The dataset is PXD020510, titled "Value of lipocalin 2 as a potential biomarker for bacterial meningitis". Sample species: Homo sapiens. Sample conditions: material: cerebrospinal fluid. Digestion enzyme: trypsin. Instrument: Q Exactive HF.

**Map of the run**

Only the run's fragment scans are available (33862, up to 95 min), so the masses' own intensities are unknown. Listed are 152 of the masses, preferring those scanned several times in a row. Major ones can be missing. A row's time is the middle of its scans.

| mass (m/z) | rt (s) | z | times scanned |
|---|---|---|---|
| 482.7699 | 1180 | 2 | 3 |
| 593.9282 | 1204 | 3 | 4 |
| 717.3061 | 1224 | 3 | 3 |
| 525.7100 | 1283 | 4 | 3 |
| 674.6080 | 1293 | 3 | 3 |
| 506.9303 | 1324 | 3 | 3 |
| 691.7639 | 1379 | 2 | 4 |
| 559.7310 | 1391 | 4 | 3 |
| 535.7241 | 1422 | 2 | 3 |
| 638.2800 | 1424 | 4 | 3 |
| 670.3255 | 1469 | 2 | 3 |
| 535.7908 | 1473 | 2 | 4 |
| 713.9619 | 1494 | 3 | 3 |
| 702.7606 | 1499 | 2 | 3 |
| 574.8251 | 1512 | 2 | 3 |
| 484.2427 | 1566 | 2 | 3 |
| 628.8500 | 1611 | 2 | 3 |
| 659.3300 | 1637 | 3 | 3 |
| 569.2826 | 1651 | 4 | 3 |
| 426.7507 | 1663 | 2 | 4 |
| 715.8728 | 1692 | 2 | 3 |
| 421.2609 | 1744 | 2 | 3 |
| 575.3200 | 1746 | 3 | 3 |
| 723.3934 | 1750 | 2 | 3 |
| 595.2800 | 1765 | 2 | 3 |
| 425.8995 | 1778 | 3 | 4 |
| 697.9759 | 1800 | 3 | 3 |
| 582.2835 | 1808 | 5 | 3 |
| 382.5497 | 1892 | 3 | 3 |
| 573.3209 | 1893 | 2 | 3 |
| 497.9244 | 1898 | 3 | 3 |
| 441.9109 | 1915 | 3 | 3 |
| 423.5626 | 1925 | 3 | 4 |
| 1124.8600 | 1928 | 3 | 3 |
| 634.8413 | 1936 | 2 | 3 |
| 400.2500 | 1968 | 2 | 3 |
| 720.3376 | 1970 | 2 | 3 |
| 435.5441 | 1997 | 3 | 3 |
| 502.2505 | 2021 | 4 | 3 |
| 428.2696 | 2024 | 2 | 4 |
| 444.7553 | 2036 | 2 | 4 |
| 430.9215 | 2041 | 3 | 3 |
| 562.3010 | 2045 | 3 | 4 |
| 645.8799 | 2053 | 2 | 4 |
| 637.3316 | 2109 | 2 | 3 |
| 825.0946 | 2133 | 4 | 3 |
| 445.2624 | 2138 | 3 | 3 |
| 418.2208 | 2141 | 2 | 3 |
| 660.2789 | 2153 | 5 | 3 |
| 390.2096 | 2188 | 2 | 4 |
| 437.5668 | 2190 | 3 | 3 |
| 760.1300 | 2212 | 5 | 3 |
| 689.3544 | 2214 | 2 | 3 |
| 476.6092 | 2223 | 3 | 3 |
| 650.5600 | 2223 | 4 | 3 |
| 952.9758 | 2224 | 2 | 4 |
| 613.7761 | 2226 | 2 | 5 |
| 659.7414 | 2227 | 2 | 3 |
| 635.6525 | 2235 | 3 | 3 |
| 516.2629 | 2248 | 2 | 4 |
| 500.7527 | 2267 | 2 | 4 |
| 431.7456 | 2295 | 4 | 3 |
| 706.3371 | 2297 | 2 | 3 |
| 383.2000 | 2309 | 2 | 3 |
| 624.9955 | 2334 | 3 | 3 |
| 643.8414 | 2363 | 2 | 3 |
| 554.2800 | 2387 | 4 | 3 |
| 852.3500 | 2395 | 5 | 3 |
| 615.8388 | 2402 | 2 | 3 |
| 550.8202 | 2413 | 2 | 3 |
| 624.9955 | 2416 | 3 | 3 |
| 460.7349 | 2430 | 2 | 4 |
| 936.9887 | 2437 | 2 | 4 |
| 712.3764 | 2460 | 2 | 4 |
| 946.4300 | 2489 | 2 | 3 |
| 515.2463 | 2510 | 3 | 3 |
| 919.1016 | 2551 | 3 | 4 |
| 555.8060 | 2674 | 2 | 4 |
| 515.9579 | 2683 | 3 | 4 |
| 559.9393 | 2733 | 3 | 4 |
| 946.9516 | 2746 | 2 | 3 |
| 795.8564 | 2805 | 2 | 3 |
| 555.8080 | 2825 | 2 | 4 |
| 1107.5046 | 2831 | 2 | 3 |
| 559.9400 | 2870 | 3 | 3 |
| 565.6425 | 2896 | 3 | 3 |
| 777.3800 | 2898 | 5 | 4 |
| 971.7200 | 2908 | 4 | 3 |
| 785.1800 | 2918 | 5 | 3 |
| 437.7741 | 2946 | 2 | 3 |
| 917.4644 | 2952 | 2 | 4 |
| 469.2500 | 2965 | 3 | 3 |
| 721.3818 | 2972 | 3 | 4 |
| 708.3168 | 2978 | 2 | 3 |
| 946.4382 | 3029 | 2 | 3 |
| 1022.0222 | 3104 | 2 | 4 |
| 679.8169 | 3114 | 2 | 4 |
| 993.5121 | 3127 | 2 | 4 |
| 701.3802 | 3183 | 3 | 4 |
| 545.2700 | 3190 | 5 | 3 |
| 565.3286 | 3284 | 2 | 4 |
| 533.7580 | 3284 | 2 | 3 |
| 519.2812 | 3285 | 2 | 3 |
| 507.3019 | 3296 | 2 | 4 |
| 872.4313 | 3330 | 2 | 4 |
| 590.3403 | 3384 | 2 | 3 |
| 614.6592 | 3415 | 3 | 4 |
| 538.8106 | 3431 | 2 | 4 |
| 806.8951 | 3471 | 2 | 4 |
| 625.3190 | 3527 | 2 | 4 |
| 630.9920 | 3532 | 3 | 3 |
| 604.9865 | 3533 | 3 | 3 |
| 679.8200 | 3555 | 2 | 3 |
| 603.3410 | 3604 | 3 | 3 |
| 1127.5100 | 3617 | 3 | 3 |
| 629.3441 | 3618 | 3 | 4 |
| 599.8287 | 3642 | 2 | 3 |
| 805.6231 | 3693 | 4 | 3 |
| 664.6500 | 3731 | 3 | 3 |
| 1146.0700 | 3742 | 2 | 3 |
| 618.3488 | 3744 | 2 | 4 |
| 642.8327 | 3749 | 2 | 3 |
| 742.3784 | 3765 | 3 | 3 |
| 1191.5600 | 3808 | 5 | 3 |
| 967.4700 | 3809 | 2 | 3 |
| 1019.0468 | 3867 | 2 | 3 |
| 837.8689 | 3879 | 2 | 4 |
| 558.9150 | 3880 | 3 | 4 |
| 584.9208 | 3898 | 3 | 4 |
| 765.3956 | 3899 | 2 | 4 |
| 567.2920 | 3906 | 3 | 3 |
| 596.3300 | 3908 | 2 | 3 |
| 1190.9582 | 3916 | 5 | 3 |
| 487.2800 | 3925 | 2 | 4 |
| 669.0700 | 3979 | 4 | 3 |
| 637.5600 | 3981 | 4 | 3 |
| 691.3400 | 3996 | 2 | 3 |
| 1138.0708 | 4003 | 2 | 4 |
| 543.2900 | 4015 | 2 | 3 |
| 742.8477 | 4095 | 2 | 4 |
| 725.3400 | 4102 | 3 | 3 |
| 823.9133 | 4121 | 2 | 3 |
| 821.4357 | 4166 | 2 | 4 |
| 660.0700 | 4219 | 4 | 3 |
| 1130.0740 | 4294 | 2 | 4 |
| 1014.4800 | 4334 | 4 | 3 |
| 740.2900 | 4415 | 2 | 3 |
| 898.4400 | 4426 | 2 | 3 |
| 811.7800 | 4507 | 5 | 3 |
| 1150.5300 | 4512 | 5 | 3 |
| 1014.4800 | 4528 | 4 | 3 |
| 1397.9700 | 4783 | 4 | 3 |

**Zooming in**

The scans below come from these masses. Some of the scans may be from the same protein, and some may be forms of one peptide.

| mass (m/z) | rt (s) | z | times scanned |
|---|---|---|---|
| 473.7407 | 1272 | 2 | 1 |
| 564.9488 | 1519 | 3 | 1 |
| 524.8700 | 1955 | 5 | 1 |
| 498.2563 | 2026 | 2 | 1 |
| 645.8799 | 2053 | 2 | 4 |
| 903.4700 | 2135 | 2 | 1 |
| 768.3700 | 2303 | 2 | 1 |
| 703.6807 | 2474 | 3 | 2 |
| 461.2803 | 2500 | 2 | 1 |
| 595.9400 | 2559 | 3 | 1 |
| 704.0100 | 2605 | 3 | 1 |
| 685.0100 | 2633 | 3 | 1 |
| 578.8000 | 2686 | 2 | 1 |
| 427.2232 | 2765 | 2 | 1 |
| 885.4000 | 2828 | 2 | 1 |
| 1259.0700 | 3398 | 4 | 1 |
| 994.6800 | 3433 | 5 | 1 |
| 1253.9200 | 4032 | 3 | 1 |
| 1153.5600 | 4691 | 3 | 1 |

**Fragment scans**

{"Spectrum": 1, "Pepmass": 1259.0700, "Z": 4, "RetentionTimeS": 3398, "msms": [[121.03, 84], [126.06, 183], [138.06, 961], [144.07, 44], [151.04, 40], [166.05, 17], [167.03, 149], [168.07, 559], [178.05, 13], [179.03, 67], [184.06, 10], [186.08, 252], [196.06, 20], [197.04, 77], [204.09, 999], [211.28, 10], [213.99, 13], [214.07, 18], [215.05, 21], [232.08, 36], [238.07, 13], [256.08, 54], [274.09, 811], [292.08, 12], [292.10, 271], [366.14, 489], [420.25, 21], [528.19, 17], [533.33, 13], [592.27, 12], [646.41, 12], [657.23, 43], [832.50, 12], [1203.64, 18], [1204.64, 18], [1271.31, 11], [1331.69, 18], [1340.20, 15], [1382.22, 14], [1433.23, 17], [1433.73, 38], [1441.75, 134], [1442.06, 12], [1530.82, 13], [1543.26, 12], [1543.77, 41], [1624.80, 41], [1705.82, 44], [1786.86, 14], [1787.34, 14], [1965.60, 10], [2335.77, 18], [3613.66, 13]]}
Match: MVSHHNLTTGATLINEQWLLTTAK, glycosylated (about 2353 Da of glycan, composition uncertain), taking the precursor as the M+1 isotope peak (prob. 90%)
From: Haptoglobin (HP, P00738) (or a close relative)
Marked peaks:
y(4)	420.25
y(5) +L	533.33
y(6) +L	646.41
y(7) +W	832.50
y(10) +NEQ	1203.64
b(5)	592.27
ox HexNAc fragment	138.06
ox HexNAc fragment	144.07
ox HexNAc-2H2O	168.07
ox HexNAc-H2O	186.08
ox HexNAc	204.09
ox HexHexNAc	366.14
ox Hex2HexNAc	528.19
Y0++	1340.20
Y1++	1441.75
Y2++	1543.26
y(10) 13C	1204.64
Y2++ 13C	1543.77

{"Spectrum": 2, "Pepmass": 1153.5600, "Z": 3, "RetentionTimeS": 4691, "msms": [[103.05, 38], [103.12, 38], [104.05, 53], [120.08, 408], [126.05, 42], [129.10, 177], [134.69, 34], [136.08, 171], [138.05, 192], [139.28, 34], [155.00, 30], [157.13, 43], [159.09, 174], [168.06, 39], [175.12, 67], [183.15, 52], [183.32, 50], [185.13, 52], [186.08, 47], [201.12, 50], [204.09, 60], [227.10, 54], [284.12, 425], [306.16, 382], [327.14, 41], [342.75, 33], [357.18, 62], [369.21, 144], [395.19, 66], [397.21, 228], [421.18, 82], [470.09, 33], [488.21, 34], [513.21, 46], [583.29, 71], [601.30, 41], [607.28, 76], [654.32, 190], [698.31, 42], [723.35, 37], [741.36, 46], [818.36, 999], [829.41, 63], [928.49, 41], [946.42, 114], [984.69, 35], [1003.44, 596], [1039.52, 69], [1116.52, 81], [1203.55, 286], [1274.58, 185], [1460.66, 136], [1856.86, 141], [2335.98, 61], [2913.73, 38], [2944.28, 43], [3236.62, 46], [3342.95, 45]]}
Match: QLDMLDLSNNSLASVPEGLWASLGQPNWDMR as its M+1 isotope (prob. 80%); else QLDMLDLSNN(deam)SLASVPEGLWASLGQPNWDMR (prob. 10%); else QLDMLDLSN(deam)NSLASVPEGLWASLGQPNWDMR (prob. 10%)
From: Leucine-rich alpha-2-glycoprotein (LRG1, P02750)
Marked peaks for the leading candidate:
y(1) +R	175.12
y(2) +M	306.16
y(3) +D	421.18
y(6) +PNW	818.36
y(7) +Q	946.42
y(8) +G	1003.44
y(9) +L	1116.52
y(10) +S	1203.55
y(11) +A	1274.58
y(12) +W	1460.66
y(16)	1856.86
b(3) +QLD	357.18
b(4) +M	488.21
b(5) +L	601.30
b(7) +DL	829.41
b(5)-H2O	583.29
b(6)-H2O	698.31
int. LA-CO	157.13
int. LA	185.13
int. LS	201.12
int. PE	227.10
int. PEG	284.12
int. PEGL	397.21
int. PNWD	513.21
int. PEGLWA	654.32
M immonium	104.05
W immonium	159.09

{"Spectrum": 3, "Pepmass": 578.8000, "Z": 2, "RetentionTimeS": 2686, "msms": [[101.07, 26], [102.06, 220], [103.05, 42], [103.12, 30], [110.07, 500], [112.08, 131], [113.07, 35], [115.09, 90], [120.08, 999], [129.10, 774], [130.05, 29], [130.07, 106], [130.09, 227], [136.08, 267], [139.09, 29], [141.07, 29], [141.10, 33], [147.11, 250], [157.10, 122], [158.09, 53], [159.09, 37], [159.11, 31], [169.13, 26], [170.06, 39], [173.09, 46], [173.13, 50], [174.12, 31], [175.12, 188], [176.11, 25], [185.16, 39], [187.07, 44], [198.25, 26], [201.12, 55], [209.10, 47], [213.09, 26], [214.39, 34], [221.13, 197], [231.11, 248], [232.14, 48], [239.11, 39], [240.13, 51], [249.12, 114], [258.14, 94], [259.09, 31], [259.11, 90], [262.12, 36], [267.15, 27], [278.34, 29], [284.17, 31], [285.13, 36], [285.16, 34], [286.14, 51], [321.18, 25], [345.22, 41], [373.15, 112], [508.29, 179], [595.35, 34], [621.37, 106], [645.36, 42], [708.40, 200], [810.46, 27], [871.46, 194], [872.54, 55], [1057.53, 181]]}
Match: VGEYSLYIGR (prob. 90%)
From: Serum amyloid P-component (APCS, P02743)
Marked peaks:
y(1) +R	175.12
y(2) +G	232.14
y(3) +I	345.22
y(4) +Y	508.29
y(5) +L	621.37
y(6) +S	708.40
y(7) +Y	871.46
y(9) +GE	1057.53
b(2) +VG	157.10
b(3) +E	286.14
y(1)-NH3	158.09
b(2)-H2O	139.09
a(2)	129.10
a(3)	258.14
E immonium	102.06
Y immonium	136.08

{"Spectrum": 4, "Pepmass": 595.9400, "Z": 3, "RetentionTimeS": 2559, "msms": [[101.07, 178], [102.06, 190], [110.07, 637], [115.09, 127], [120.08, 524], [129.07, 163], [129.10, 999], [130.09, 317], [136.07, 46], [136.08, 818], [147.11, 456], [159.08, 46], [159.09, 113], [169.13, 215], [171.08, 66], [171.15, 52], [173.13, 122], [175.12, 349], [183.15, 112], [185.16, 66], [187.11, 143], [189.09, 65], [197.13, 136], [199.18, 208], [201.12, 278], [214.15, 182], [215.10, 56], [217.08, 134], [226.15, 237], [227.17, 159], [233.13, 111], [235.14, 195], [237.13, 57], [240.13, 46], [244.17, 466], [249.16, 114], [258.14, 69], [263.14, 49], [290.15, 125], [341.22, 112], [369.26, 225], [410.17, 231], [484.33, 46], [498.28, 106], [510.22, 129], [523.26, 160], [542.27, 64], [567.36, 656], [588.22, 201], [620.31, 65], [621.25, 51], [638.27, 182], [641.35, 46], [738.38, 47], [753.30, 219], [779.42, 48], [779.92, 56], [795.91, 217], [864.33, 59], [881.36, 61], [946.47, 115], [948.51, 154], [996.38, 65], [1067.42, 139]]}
Match: YVM[+15.9949]LPVADQDQC[+119.0041]IR (prob. 40%)
From: Haptoglobin (HP, P00738), if the peptide is right
Marked peaks:
y(1) +R	175.12
y(3) +C[+119.0041]I	510.22
y(4) +Q	638.27
y(5) +D	753.30
y(6) +Q	881.36
y(7) +D	996.38
y(8) +A	1067.42
b(2) +YV	263.14
b(3) +M[+15.9949]	410.17
b(4) +L	523.26
b(5) +P	620.31
y(4)-NH3	621.25
y(6)-NH3	864.33
a(2)	235.14
Q immonium	101.07
Y immonium	136.08

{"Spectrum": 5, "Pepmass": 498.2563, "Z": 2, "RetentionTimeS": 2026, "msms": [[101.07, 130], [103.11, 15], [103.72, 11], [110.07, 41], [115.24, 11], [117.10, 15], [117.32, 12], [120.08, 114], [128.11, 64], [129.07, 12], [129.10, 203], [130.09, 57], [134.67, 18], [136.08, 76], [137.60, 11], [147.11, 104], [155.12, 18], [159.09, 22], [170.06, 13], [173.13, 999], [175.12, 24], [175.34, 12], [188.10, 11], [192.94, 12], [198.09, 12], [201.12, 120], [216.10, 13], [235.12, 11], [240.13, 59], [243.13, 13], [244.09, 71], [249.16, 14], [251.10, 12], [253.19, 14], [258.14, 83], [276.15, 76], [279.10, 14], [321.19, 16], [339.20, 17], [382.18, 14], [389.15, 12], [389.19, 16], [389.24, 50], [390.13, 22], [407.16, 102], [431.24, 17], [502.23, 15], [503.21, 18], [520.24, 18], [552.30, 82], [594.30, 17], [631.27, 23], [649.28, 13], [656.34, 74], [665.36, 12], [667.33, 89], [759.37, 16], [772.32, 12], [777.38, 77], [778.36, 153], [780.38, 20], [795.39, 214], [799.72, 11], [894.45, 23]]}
Match: TVQDYLEK (prob. 99%)
From: Neutrophil collagenase (MMP8, P22894)
Marked peaks:
y(1) +K	147.11
y(2) +E	276.15
y(3) +L	389.24
y(4) +Y	552.30
y(5) +D	667.33
y(6) +Q	795.39
y(7) +V	894.45
b(2) +TV	201.12
y(1)-H2O	129.10
y(1)-NH3	130.09
y(2)-H2O	258.14
y(6)-H2O	777.38
y(6)-NH3	778.36
y(6)-H2O++	389.19
a(2)	173.13
int. QD-CO	216.10
int. LE	243.13
int. QD	244.09
int. DY-CO	251.10
int. DY	279.10
int. QDY	407.16
int. QDYL	520.24
Q immonium	101.07
Y immonium	136.08

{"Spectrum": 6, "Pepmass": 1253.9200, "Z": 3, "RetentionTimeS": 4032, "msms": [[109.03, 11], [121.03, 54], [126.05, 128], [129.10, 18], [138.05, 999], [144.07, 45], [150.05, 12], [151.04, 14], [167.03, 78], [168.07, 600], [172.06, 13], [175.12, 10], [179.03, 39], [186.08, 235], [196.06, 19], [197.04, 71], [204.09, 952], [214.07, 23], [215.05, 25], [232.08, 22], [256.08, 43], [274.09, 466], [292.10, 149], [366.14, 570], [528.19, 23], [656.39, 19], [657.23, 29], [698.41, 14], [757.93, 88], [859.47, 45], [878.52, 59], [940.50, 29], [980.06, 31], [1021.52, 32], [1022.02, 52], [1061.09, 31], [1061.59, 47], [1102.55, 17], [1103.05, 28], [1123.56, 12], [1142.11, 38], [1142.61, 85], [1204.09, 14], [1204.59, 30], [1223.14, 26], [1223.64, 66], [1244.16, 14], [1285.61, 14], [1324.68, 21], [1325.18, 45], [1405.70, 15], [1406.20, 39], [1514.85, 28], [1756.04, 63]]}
Match: no confident match

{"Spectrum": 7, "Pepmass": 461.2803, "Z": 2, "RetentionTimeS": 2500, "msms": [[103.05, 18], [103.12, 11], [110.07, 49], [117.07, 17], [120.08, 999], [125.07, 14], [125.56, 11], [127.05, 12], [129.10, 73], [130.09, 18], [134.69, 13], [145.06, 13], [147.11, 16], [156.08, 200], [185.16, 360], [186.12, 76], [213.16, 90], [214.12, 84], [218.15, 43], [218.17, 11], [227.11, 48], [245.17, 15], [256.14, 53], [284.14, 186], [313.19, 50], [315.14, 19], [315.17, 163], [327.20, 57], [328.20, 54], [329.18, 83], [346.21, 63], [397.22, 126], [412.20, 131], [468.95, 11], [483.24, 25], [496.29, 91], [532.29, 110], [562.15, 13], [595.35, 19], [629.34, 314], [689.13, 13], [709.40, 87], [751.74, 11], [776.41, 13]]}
Match: LVNVVLGAH (prob. 99%)
From: Myeloblastin (PRTN3, P24158)
Marked peaks:
y(1) +H	156.08
y(2) +A	227.11
y(3) +G	284.14
y(4) +L	397.22
y(5) +V	496.29
y(6) +V	595.35
y(7) +N	709.40
b(2) +LV	213.16
b(3) +N	327.20
a(2)	185.16
int. VNV	313.19
H immonium	110.07

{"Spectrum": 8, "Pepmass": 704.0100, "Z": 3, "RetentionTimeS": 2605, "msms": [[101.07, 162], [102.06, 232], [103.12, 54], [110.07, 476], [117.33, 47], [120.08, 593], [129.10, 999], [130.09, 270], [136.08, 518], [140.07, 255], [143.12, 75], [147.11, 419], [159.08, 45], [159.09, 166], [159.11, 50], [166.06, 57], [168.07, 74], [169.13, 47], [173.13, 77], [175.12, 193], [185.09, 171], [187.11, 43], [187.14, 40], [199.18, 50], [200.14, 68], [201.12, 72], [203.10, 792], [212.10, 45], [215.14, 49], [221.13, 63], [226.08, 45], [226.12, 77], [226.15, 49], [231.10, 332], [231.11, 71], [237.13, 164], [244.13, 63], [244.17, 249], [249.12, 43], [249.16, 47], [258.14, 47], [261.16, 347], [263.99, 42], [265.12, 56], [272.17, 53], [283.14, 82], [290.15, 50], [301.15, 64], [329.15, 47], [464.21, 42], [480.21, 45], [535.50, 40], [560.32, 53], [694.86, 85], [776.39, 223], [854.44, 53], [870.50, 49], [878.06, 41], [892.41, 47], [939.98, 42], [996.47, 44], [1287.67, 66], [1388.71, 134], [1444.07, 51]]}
Match: TEGDGVYTLN(deam)NEKQWINK (prob. 35%); else TEGDGVYTLNN(deam)EKQWINK (prob. 35%); else TEGDGVYTLNNEKQ(deam)WINK (prob. 20%)
From: Haptoglobin (HP, P00738)
Marked peaks for the leading candidate:
y(1) +K	147.11
y(2) +N	261.16
y(4) +WI	560.32
y(10)	1287.67
y(11) +T	1388.71
y(11)++	694.86
y(12)++ +Y	776.39
y(14)++ +GV	854.44
b(2) +TE	231.10
y(1)-H2O	129.10
y(1)-NH3	130.09
y(2)-NH3	244.13
y(17)-NH3++	996.47
a(2)	203.10
int. GDGV	329.15
Q immonium	101.07
E immonium	102.06
Y immonium	136.08
W immonium	159.09

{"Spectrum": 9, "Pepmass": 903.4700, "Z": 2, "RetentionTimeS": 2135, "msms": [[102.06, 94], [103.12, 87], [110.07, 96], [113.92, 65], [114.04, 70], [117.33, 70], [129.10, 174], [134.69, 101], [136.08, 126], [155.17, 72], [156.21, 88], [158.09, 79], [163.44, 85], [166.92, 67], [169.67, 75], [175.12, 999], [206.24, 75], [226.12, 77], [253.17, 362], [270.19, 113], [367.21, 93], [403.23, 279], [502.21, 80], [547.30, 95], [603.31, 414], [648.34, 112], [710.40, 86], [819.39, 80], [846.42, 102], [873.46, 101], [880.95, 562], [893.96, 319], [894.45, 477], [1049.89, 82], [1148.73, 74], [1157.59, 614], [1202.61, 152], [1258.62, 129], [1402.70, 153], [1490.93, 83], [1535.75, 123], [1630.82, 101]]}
Match: IRNYTPQLSEAEVER as its M+1 isotope (prob. 99%)
From: Neutrophil collagenase (MMP8, P22894)
Marked peaks:
y(1) +R	175.12
y(3) +VE	403.23
y(5) +AE	603.31
y(7) +SE	819.39
y(10) +PQL	1157.59
y(11) +T	1258.62
y(13) +NY	1535.75
y(14)++ +R	846.42
b(2) +IR	270.19
b(4) +NY	547.30
b(5) +T	648.34
b(7) +PQ	873.46
b(10) +LSE	1202.61
b(12) +AE	1402.70
b(14) +VE	1630.82
y(1)-NH3	158.09
b(2)-NH3	253.17
b(3)-NH3	367.21
precursor-H2O++	893.96
precursor-NH3++	894.45
int. PQ	226.12
E immonium	102.06
Y immonium	136.08

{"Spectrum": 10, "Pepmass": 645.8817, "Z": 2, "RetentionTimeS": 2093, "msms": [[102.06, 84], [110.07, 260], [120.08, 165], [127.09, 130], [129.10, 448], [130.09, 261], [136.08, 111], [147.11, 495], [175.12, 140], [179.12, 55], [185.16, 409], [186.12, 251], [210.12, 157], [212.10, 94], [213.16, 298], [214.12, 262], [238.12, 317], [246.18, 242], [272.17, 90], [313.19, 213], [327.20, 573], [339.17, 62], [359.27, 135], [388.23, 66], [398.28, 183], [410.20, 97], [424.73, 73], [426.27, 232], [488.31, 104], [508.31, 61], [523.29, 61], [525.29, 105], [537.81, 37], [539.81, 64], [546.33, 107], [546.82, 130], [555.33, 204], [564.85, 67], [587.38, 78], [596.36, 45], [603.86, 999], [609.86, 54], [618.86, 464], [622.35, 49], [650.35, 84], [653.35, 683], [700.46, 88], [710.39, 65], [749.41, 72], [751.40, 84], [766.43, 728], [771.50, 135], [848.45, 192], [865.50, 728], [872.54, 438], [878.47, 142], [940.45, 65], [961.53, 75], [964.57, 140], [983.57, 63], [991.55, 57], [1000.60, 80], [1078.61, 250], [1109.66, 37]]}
Against scan 7, this peptide measures about 369.20 Da heavier. Shared peaks include that scan's b(2) and b(3). Moved by the same mass: scan 7's y(1) to 525.29 (y(4) here), y(3) to 653.35 (y(6) here), y(4) to 766.43 (y(7) here), y(5) to 865.50 (y(8) here), y(6) to 964.57 (y(9) here).
Match: LVNVVLGAHNVR (prob. 90%)
From: Myeloblastin (PRTN3, P24158)
Marked peaks:
y(1) +R	175.12
y(3) +NV	388.23
y(4) +H	525.29
y(6) +GA	653.35
y(7) +L	766.43
y(8) +V	865.50
y(9) +V	964.57
y(10) +N	1078.61
y(10)++	539.81
b(2) +LV	213.16
b(3) +N	327.20
b(4) +V	426.27
y(7)-NH3	749.41
b(5)-NH3	508.31
a(2)	185.16
a(4)	398.28
int. VNV	313.19
H immonium	110.07

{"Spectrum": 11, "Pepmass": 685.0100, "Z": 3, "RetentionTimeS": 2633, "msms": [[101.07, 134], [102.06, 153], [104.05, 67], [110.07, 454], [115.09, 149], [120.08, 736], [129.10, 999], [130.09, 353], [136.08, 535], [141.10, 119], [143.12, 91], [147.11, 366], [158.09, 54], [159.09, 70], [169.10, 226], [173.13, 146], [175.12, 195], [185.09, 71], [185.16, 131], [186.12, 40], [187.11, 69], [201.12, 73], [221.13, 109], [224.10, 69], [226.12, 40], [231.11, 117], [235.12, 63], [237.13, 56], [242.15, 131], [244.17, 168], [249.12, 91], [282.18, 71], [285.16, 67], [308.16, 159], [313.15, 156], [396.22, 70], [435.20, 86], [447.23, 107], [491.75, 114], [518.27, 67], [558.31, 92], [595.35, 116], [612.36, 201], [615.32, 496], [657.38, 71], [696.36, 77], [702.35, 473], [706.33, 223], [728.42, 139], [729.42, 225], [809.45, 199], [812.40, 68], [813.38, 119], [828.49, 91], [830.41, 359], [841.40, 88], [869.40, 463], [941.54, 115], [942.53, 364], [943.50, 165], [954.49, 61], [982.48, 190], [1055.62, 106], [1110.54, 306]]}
Match: SRPYMAYLQIQSPAGQSR (prob. 99%)
From: Cathepsin G (CTSG, P08311)
Marked peaks:
y(1) +R	175.12
y(4) +GQS	447.23
y(5) +A	518.27
y(6) +P	615.32
y(6)++	308.16
y(7) +S	702.35
y(8) +Q	830.41
y(9) +I	943.50
b(6)	706.33
b(7) +Y	869.40
b(7)++	435.20
b(8) +L	982.48
b(8)++	491.75
b(9) +Q	1110.54
y(1)-NH3	158.09
y(8)-H2O	812.40
y(8)-NH3	813.38
a(7)	841.40
a(8)	954.49
int. PAG	226.12
int. QSP	313.15
Q immonium	101.07
M immonium	104.05
Y immonium	136.08

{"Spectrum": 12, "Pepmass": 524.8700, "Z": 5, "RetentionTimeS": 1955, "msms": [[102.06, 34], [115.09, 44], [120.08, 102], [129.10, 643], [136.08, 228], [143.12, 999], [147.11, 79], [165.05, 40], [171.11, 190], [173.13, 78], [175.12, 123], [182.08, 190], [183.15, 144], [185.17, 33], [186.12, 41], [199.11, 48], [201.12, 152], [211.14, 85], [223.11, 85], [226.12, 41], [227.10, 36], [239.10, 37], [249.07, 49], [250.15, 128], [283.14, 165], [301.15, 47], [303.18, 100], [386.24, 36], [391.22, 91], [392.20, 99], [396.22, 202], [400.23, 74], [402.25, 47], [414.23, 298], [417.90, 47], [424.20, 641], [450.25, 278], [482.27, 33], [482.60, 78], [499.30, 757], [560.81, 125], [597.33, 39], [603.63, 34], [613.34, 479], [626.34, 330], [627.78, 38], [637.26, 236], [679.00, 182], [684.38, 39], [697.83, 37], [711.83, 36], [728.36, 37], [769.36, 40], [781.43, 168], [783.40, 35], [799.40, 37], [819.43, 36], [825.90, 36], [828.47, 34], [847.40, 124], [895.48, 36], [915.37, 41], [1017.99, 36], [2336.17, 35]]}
Match: AVGDKLPECEAVCGKPKNPANPVQR (prob. 90%)
From: Haptoglobin (HP, P00738) (or a close relative)
Marked peaks:
y(1) +R	175.12
y(2) +Q	303.18
y(3) +V	402.25
y(4) +P	499.30
y(4)++	250.15
y(5) +N	613.34
y(6) +A	684.38
y(7) +P	781.43
y(7)++	391.22
y(8) +N	895.48
y(10)++ +PK	560.81
b(2) +AV	171.11
y(4)-NH3	482.27
a(2)	143.12
int. NPA	283.14
int. GDK	301.15
int. GDKL	414.23
E immonium	102.06

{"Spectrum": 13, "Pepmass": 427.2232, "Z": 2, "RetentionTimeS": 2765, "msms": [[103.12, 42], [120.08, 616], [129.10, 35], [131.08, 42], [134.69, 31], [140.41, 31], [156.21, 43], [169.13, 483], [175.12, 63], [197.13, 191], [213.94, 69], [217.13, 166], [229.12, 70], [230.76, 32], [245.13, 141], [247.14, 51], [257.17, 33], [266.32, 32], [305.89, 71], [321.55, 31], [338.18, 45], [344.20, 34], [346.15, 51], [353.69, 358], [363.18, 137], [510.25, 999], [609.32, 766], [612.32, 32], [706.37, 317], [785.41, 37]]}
Match: FPVFMGR (prob. 99%)
From: Plasma protease C1 inhibitor (SERPING1, P05155)
Marked peaks:
y(1) +R	175.12
y(3) +MG	363.18
y(4) +F	510.25
y(5) +V	609.32
y(6) +P	706.37
y(6)++	353.69
b(2) +FP	245.13
b(3) +V	344.20
y(3)-NH3	346.15
a(2)	217.13
int. PV-CO	169.13
int. PV	197.13
int. VF	247.14
F immonium	120.08

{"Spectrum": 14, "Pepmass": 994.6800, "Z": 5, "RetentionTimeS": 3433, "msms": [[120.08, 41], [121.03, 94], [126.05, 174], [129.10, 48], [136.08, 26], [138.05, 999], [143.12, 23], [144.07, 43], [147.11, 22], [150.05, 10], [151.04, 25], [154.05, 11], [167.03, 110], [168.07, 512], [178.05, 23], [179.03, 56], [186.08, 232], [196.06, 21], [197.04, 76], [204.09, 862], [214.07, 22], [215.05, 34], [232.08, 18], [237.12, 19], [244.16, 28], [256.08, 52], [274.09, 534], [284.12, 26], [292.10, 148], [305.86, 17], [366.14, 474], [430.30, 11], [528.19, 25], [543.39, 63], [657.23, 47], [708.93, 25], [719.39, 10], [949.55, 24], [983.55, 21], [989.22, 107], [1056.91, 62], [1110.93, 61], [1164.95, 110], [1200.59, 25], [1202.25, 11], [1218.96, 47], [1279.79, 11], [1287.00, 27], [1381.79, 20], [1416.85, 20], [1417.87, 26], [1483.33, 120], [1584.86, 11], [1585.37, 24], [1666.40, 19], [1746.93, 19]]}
Match: KQLVEIEKVVLHPN(HexNAc4Hex5NeuAc2)YSQVDIGLIK as its M+2 isotope (prob. 90%)
From: Haptoglobin (HP, P00738)
Marked peaks:
y(1) +K	147.11
y(4) +GLI	430.30
y(5) +I	543.39
b(11)	1279.79
b(12) +H	1416.85
b(12)++	708.93
y(1)-H2O	129.10
b(2)-H2O++	120.08
ox HexNAc fragment	138.05
ox HexNAc fragment	144.07
ox HexNAc-2H2O	168.07
ox HexNAc-H2O	186.08
ox HexNAc	204.09
ox NeuAc-H2O	274.09
ox NeuAc	292.10
ox HexHexNAc	366.14
ox Hex2HexNAc	528.19
ox HexHexNAcNeuAc	657.23
Y1+++	989.22
Y2+++	1056.91
Y3+++	1110.93
Y4+++	1164.95
Y5+++	1218.96
Y0++	1381.79
Y1++	1483.33
Y2++	1584.86
Y4++	1746.93
Y immonium	136.08
Y2++ 13C	1585.37

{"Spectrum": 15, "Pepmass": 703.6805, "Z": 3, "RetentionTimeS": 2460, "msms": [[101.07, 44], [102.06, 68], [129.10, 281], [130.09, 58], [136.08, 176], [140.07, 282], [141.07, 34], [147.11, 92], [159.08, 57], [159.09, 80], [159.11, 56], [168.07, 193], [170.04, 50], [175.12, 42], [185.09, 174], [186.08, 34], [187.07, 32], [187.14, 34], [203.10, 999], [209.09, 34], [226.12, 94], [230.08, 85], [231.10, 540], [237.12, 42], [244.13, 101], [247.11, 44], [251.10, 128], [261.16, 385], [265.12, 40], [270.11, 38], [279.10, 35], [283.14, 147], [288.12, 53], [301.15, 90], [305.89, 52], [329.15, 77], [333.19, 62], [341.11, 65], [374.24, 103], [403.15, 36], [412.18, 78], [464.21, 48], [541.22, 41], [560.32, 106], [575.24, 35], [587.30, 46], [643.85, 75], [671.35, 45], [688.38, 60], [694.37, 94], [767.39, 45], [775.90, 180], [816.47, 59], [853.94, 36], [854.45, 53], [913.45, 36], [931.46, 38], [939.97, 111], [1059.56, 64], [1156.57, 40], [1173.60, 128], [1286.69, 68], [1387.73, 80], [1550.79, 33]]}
Match: TEGDGVYTLNNEKQWINK (prob. 99%)
From: Haptoglobin (HP, P00738)
Marked peaks:
y(1) +K	147.11
y(2) +N	261.16
y(3) +I	374.24
y(4) +W	560.32
y(5) +Q	688.38
y(6) +K	816.47
y(8) +NE	1059.56
y(9) +N	1173.60
y(9)++	587.30
y(10) +L	1286.69
y(10)++	643.85
y(11) +T	1387.73
y(11)++	694.37
y(12) +Y	1550.79
y(12)++	775.90
y(14)++ +GV	853.94
y(16)++ +GD	939.97
b(2) +TE	231.10
b(3) +G	288.12
b(4) +D	403.15
y(1)-H2O	129.10
y(1)-NH3	130.09
y(2)-NH3	244.13
y(5)-NH3	671.35
y(9)-NH3	1156.57
y(12)-NH3++	767.39
y(16)-NH3++	931.46
b(3)-H2O	270.11
b(6)-H2O	541.22
a(2)	203.10
int. EG-CO	159.08
int. EG	187.07
int. GDG	230.08
int. YT-CO	237.12
int. YT-H2O	247.11
int. YT	265.12
int. GDGV	329.15
Q immonium	101.07
E immonium	102.06
Y immonium	136.08
W immonium	159.09
y(14)++ 13C	854.45

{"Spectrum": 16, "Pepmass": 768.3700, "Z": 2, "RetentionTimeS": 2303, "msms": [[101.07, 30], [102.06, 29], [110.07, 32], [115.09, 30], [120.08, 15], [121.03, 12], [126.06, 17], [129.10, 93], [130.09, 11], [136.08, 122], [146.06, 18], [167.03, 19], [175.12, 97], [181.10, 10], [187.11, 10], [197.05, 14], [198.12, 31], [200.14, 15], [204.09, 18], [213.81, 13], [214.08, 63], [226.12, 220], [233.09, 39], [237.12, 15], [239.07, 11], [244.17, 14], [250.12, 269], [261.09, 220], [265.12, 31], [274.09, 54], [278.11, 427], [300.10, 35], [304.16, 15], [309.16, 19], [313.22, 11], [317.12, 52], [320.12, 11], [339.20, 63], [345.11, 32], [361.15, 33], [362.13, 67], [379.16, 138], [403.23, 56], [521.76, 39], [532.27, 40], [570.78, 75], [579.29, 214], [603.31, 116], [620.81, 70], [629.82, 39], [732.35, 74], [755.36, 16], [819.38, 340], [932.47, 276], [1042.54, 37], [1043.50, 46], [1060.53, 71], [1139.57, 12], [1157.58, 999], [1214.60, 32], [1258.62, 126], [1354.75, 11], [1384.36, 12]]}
Match: NYTPQLSEAEVER (prob. 99%)
From: Neutrophil collagenase (MMP8, P22894)
Marked peaks:
y(1) +R	175.12
y(2) +E	304.16
y(3) +V	403.23
y(4) +E	532.27
y(5) +A	603.31
y(6) +E	732.35
y(7) +S	819.38
y(8) +L	932.47
y(9) +Q	1060.53
y(10) +P	1157.58
y(10)++	579.29
y(11) +T	1258.62
y(11)++	629.82
b(2) +NY	278.11
b(3) +T	379.16
y(9)-NH3	1043.50
y(9)-H2O++	521.76
y(10)-H2O	1139.57
y(10)-NH3++	570.78
y(11)-H2O++	620.81
b(2)-NH3	261.09
b(3)-H2O	361.15
b(3)-NH3	362.13
a(2)	250.12
int. PQ-CO	198.12
int. PQ	226.12
int. YT-CO	237.12
int. YT	265.12
int. PQL	339.20
Q immonium	101.07
E immonium	102.06
Y immonium	136.08

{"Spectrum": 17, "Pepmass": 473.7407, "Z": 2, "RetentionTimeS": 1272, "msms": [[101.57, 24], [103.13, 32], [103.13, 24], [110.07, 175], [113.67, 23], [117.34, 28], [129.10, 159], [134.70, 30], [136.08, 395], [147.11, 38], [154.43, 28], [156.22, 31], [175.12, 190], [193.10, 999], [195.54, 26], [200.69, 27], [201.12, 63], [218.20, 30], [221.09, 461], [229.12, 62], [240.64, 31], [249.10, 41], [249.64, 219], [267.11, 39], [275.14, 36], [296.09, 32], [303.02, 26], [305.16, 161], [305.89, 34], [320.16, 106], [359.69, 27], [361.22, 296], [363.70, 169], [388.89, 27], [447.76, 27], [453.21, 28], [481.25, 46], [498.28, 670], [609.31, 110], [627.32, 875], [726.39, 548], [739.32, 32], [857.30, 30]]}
Match: GYVEHSVR (prob. 99%)
From: Haptoglobin (HP, P00738)
Marked peaks:
y(1) +R	175.12
y(3) +SV	361.22
y(4) +H	498.28
y(4)++	249.64
y(5) +E	627.32
y(6) +V	726.39
y(6)++	363.70
b(2) +GY	221.09
b(3) +V	320.16
y(4)-NH3	481.25
y(4)-H2O++	240.64
y(5)-H2O	609.31
y(5)-H2O++	305.16
a(2)	193.10
int. VE-CO	201.12
int. VE	229.12
int. EH-H2O	249.10
int. EH	267.11
int. VEHS	453.21
H immonium	110.07
Y immonium	136.08

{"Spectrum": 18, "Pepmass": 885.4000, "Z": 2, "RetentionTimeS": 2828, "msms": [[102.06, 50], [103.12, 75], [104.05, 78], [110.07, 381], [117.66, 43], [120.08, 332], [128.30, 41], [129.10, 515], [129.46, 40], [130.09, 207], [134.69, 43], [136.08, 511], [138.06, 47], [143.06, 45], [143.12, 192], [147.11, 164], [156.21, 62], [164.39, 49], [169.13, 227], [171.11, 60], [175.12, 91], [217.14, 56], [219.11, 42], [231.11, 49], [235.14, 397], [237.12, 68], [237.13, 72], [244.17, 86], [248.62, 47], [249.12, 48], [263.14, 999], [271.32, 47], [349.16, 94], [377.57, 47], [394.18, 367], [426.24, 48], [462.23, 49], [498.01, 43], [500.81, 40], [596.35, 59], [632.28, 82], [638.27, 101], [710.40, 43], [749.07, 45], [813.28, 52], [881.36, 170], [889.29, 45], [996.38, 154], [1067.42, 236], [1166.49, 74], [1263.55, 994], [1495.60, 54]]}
Match: YVMLPVADQDQC[+119.0041]IR (prob. 40%)
From: Haptoglobin (HP, P00738), if the peptide is right
Marked peaks:
y(1) +R	175.12
y(4) +QC[+119.0041]I	638.27
y(6) +QD	881.36
y(7) +D	996.38
y(8) +A	1067.42
y(9) +V	1166.49
y(10) +P	1263.55
y(10)++	632.28
b(2) +YV	263.14
b(3) +M	394.18
a(2)	235.14
int. VA-CO	143.12
int. VA	171.11
M immonium	104.05
Y immonium	136.08

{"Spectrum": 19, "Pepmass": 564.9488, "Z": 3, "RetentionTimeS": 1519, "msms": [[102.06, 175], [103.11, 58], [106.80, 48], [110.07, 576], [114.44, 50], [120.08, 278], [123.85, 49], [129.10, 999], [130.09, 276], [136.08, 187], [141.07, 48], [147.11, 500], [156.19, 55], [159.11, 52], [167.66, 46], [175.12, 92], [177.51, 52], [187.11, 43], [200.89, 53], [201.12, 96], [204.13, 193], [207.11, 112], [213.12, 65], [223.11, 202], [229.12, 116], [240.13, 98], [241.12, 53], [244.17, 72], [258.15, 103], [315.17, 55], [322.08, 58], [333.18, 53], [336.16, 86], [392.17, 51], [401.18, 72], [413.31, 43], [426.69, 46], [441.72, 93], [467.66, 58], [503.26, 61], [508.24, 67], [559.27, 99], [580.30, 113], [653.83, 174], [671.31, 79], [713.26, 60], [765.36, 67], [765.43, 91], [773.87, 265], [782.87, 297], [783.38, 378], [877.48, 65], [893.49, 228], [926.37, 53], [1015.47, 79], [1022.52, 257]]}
Match: KEEFHEQSFRVEK (prob. 99%)
From: Factor VII-activating protease (HABP2, Q14520)
Marked peaks:
y(1) +K	147.11
y(6)	765.43
y(7) +Q	893.49
y(8) +E	1022.52
y(9)++ +H	580.30
y(10)++ +F	653.83
y(12)++ +EE	782.87
b(2) +KE	258.15
b(5) +EFH	671.31
b(5)++	336.16
b(12)++	773.87
y(1)-H2O	129.10
y(1)-NH3	130.09
b(2)-H2O	240.13
b(2)-NH3	241.12
b(6)-NH3++	392.17
b(12)-NH3++	765.36
precursor-NH3+++	559.27
int. VE-CO	201.12
int. VE	229.12
E immonium	102.06
H immonium	110.07
F immonium	120.08
y(12)++ 13C	783.38

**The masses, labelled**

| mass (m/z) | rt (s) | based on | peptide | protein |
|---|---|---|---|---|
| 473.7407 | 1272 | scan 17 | GYVEHSVR | HP |
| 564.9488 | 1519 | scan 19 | KEEFHEQSFRVEK | HABP2 |
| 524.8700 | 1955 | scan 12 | AVGDKLPECEAVCGKPKNPANPVQR | HP (or a close relative) |
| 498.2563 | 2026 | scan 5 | TVQDYLEK | MMP8 |
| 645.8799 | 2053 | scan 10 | LVNVVLGAHNVR | PRTN3 |
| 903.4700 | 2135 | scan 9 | IRNYTPQLSEAEVER as its M+1 isotope | MMP8 |
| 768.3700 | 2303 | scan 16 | NYTPQLSEAEVER | MMP8 |
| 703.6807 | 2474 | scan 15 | TEGDGVYTLNNEKQWINK | HP |
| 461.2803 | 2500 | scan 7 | LVNVVLGAH | PRTN3 |
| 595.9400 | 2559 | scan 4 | YVM[+15.9949]LPVADQDQC[+119.0041]IR (only a guess) | HP, if the peptide is right |
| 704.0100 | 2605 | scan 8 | TEGDGVYTLN(deam)NEKQWINK (site uncertain) | HP |
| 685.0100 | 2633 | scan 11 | SRPYMAYLQIQSPAGQSR | CTSG |
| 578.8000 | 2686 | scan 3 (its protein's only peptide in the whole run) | VGEYSLYIGR | APCS (rests on one peptide) |
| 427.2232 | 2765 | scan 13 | FPVFMGR | SERPING1 |
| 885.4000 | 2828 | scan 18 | YVMLPVADQDQC[+119.0041]IR (only a guess) | HP, if the peptide is right |
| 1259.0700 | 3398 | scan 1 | MVSHHNLTTGATLINEQWLLTTAK carrying about 2353 Da of N-glycan of unsettled composition, taking the precursor as the M+1 isotope peak | HP (or a close relative) |
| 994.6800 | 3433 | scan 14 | KQLVEIEKVVLHPN(HexNAc4Hex5NeuAc2)YSQVDIGLIK as its M+2 isotope | HP |
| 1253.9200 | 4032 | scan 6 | no label | - |
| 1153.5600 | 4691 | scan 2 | QLDMLDLSNNSLASVPEGLWASLGQPNWDMR as its M+1 isotope (uncertain) | LRG1 |

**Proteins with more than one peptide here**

- Scans 1, 8, 12, 14, 15 and 17: 5 peptides of Haptoglobin (HP, P00738). These scans cover residues 42-49, 119-161, 179-202 and 228-251 of its 406 residues. 2 of the peptides could also come from a close relative. Scans 4 and 18 may belong here too.
- Scans 5, 9 and 16: 3 peptides of Neutrophil collagenase (MMP8, P22894). These scans cover residues 32-39 and 117-131 of its 467 residues.
- Scans 7 and 10: 2 peptides of Myeloblastin (PRTN3, P24158). These scans cover residues 80-91 of its 256 residues.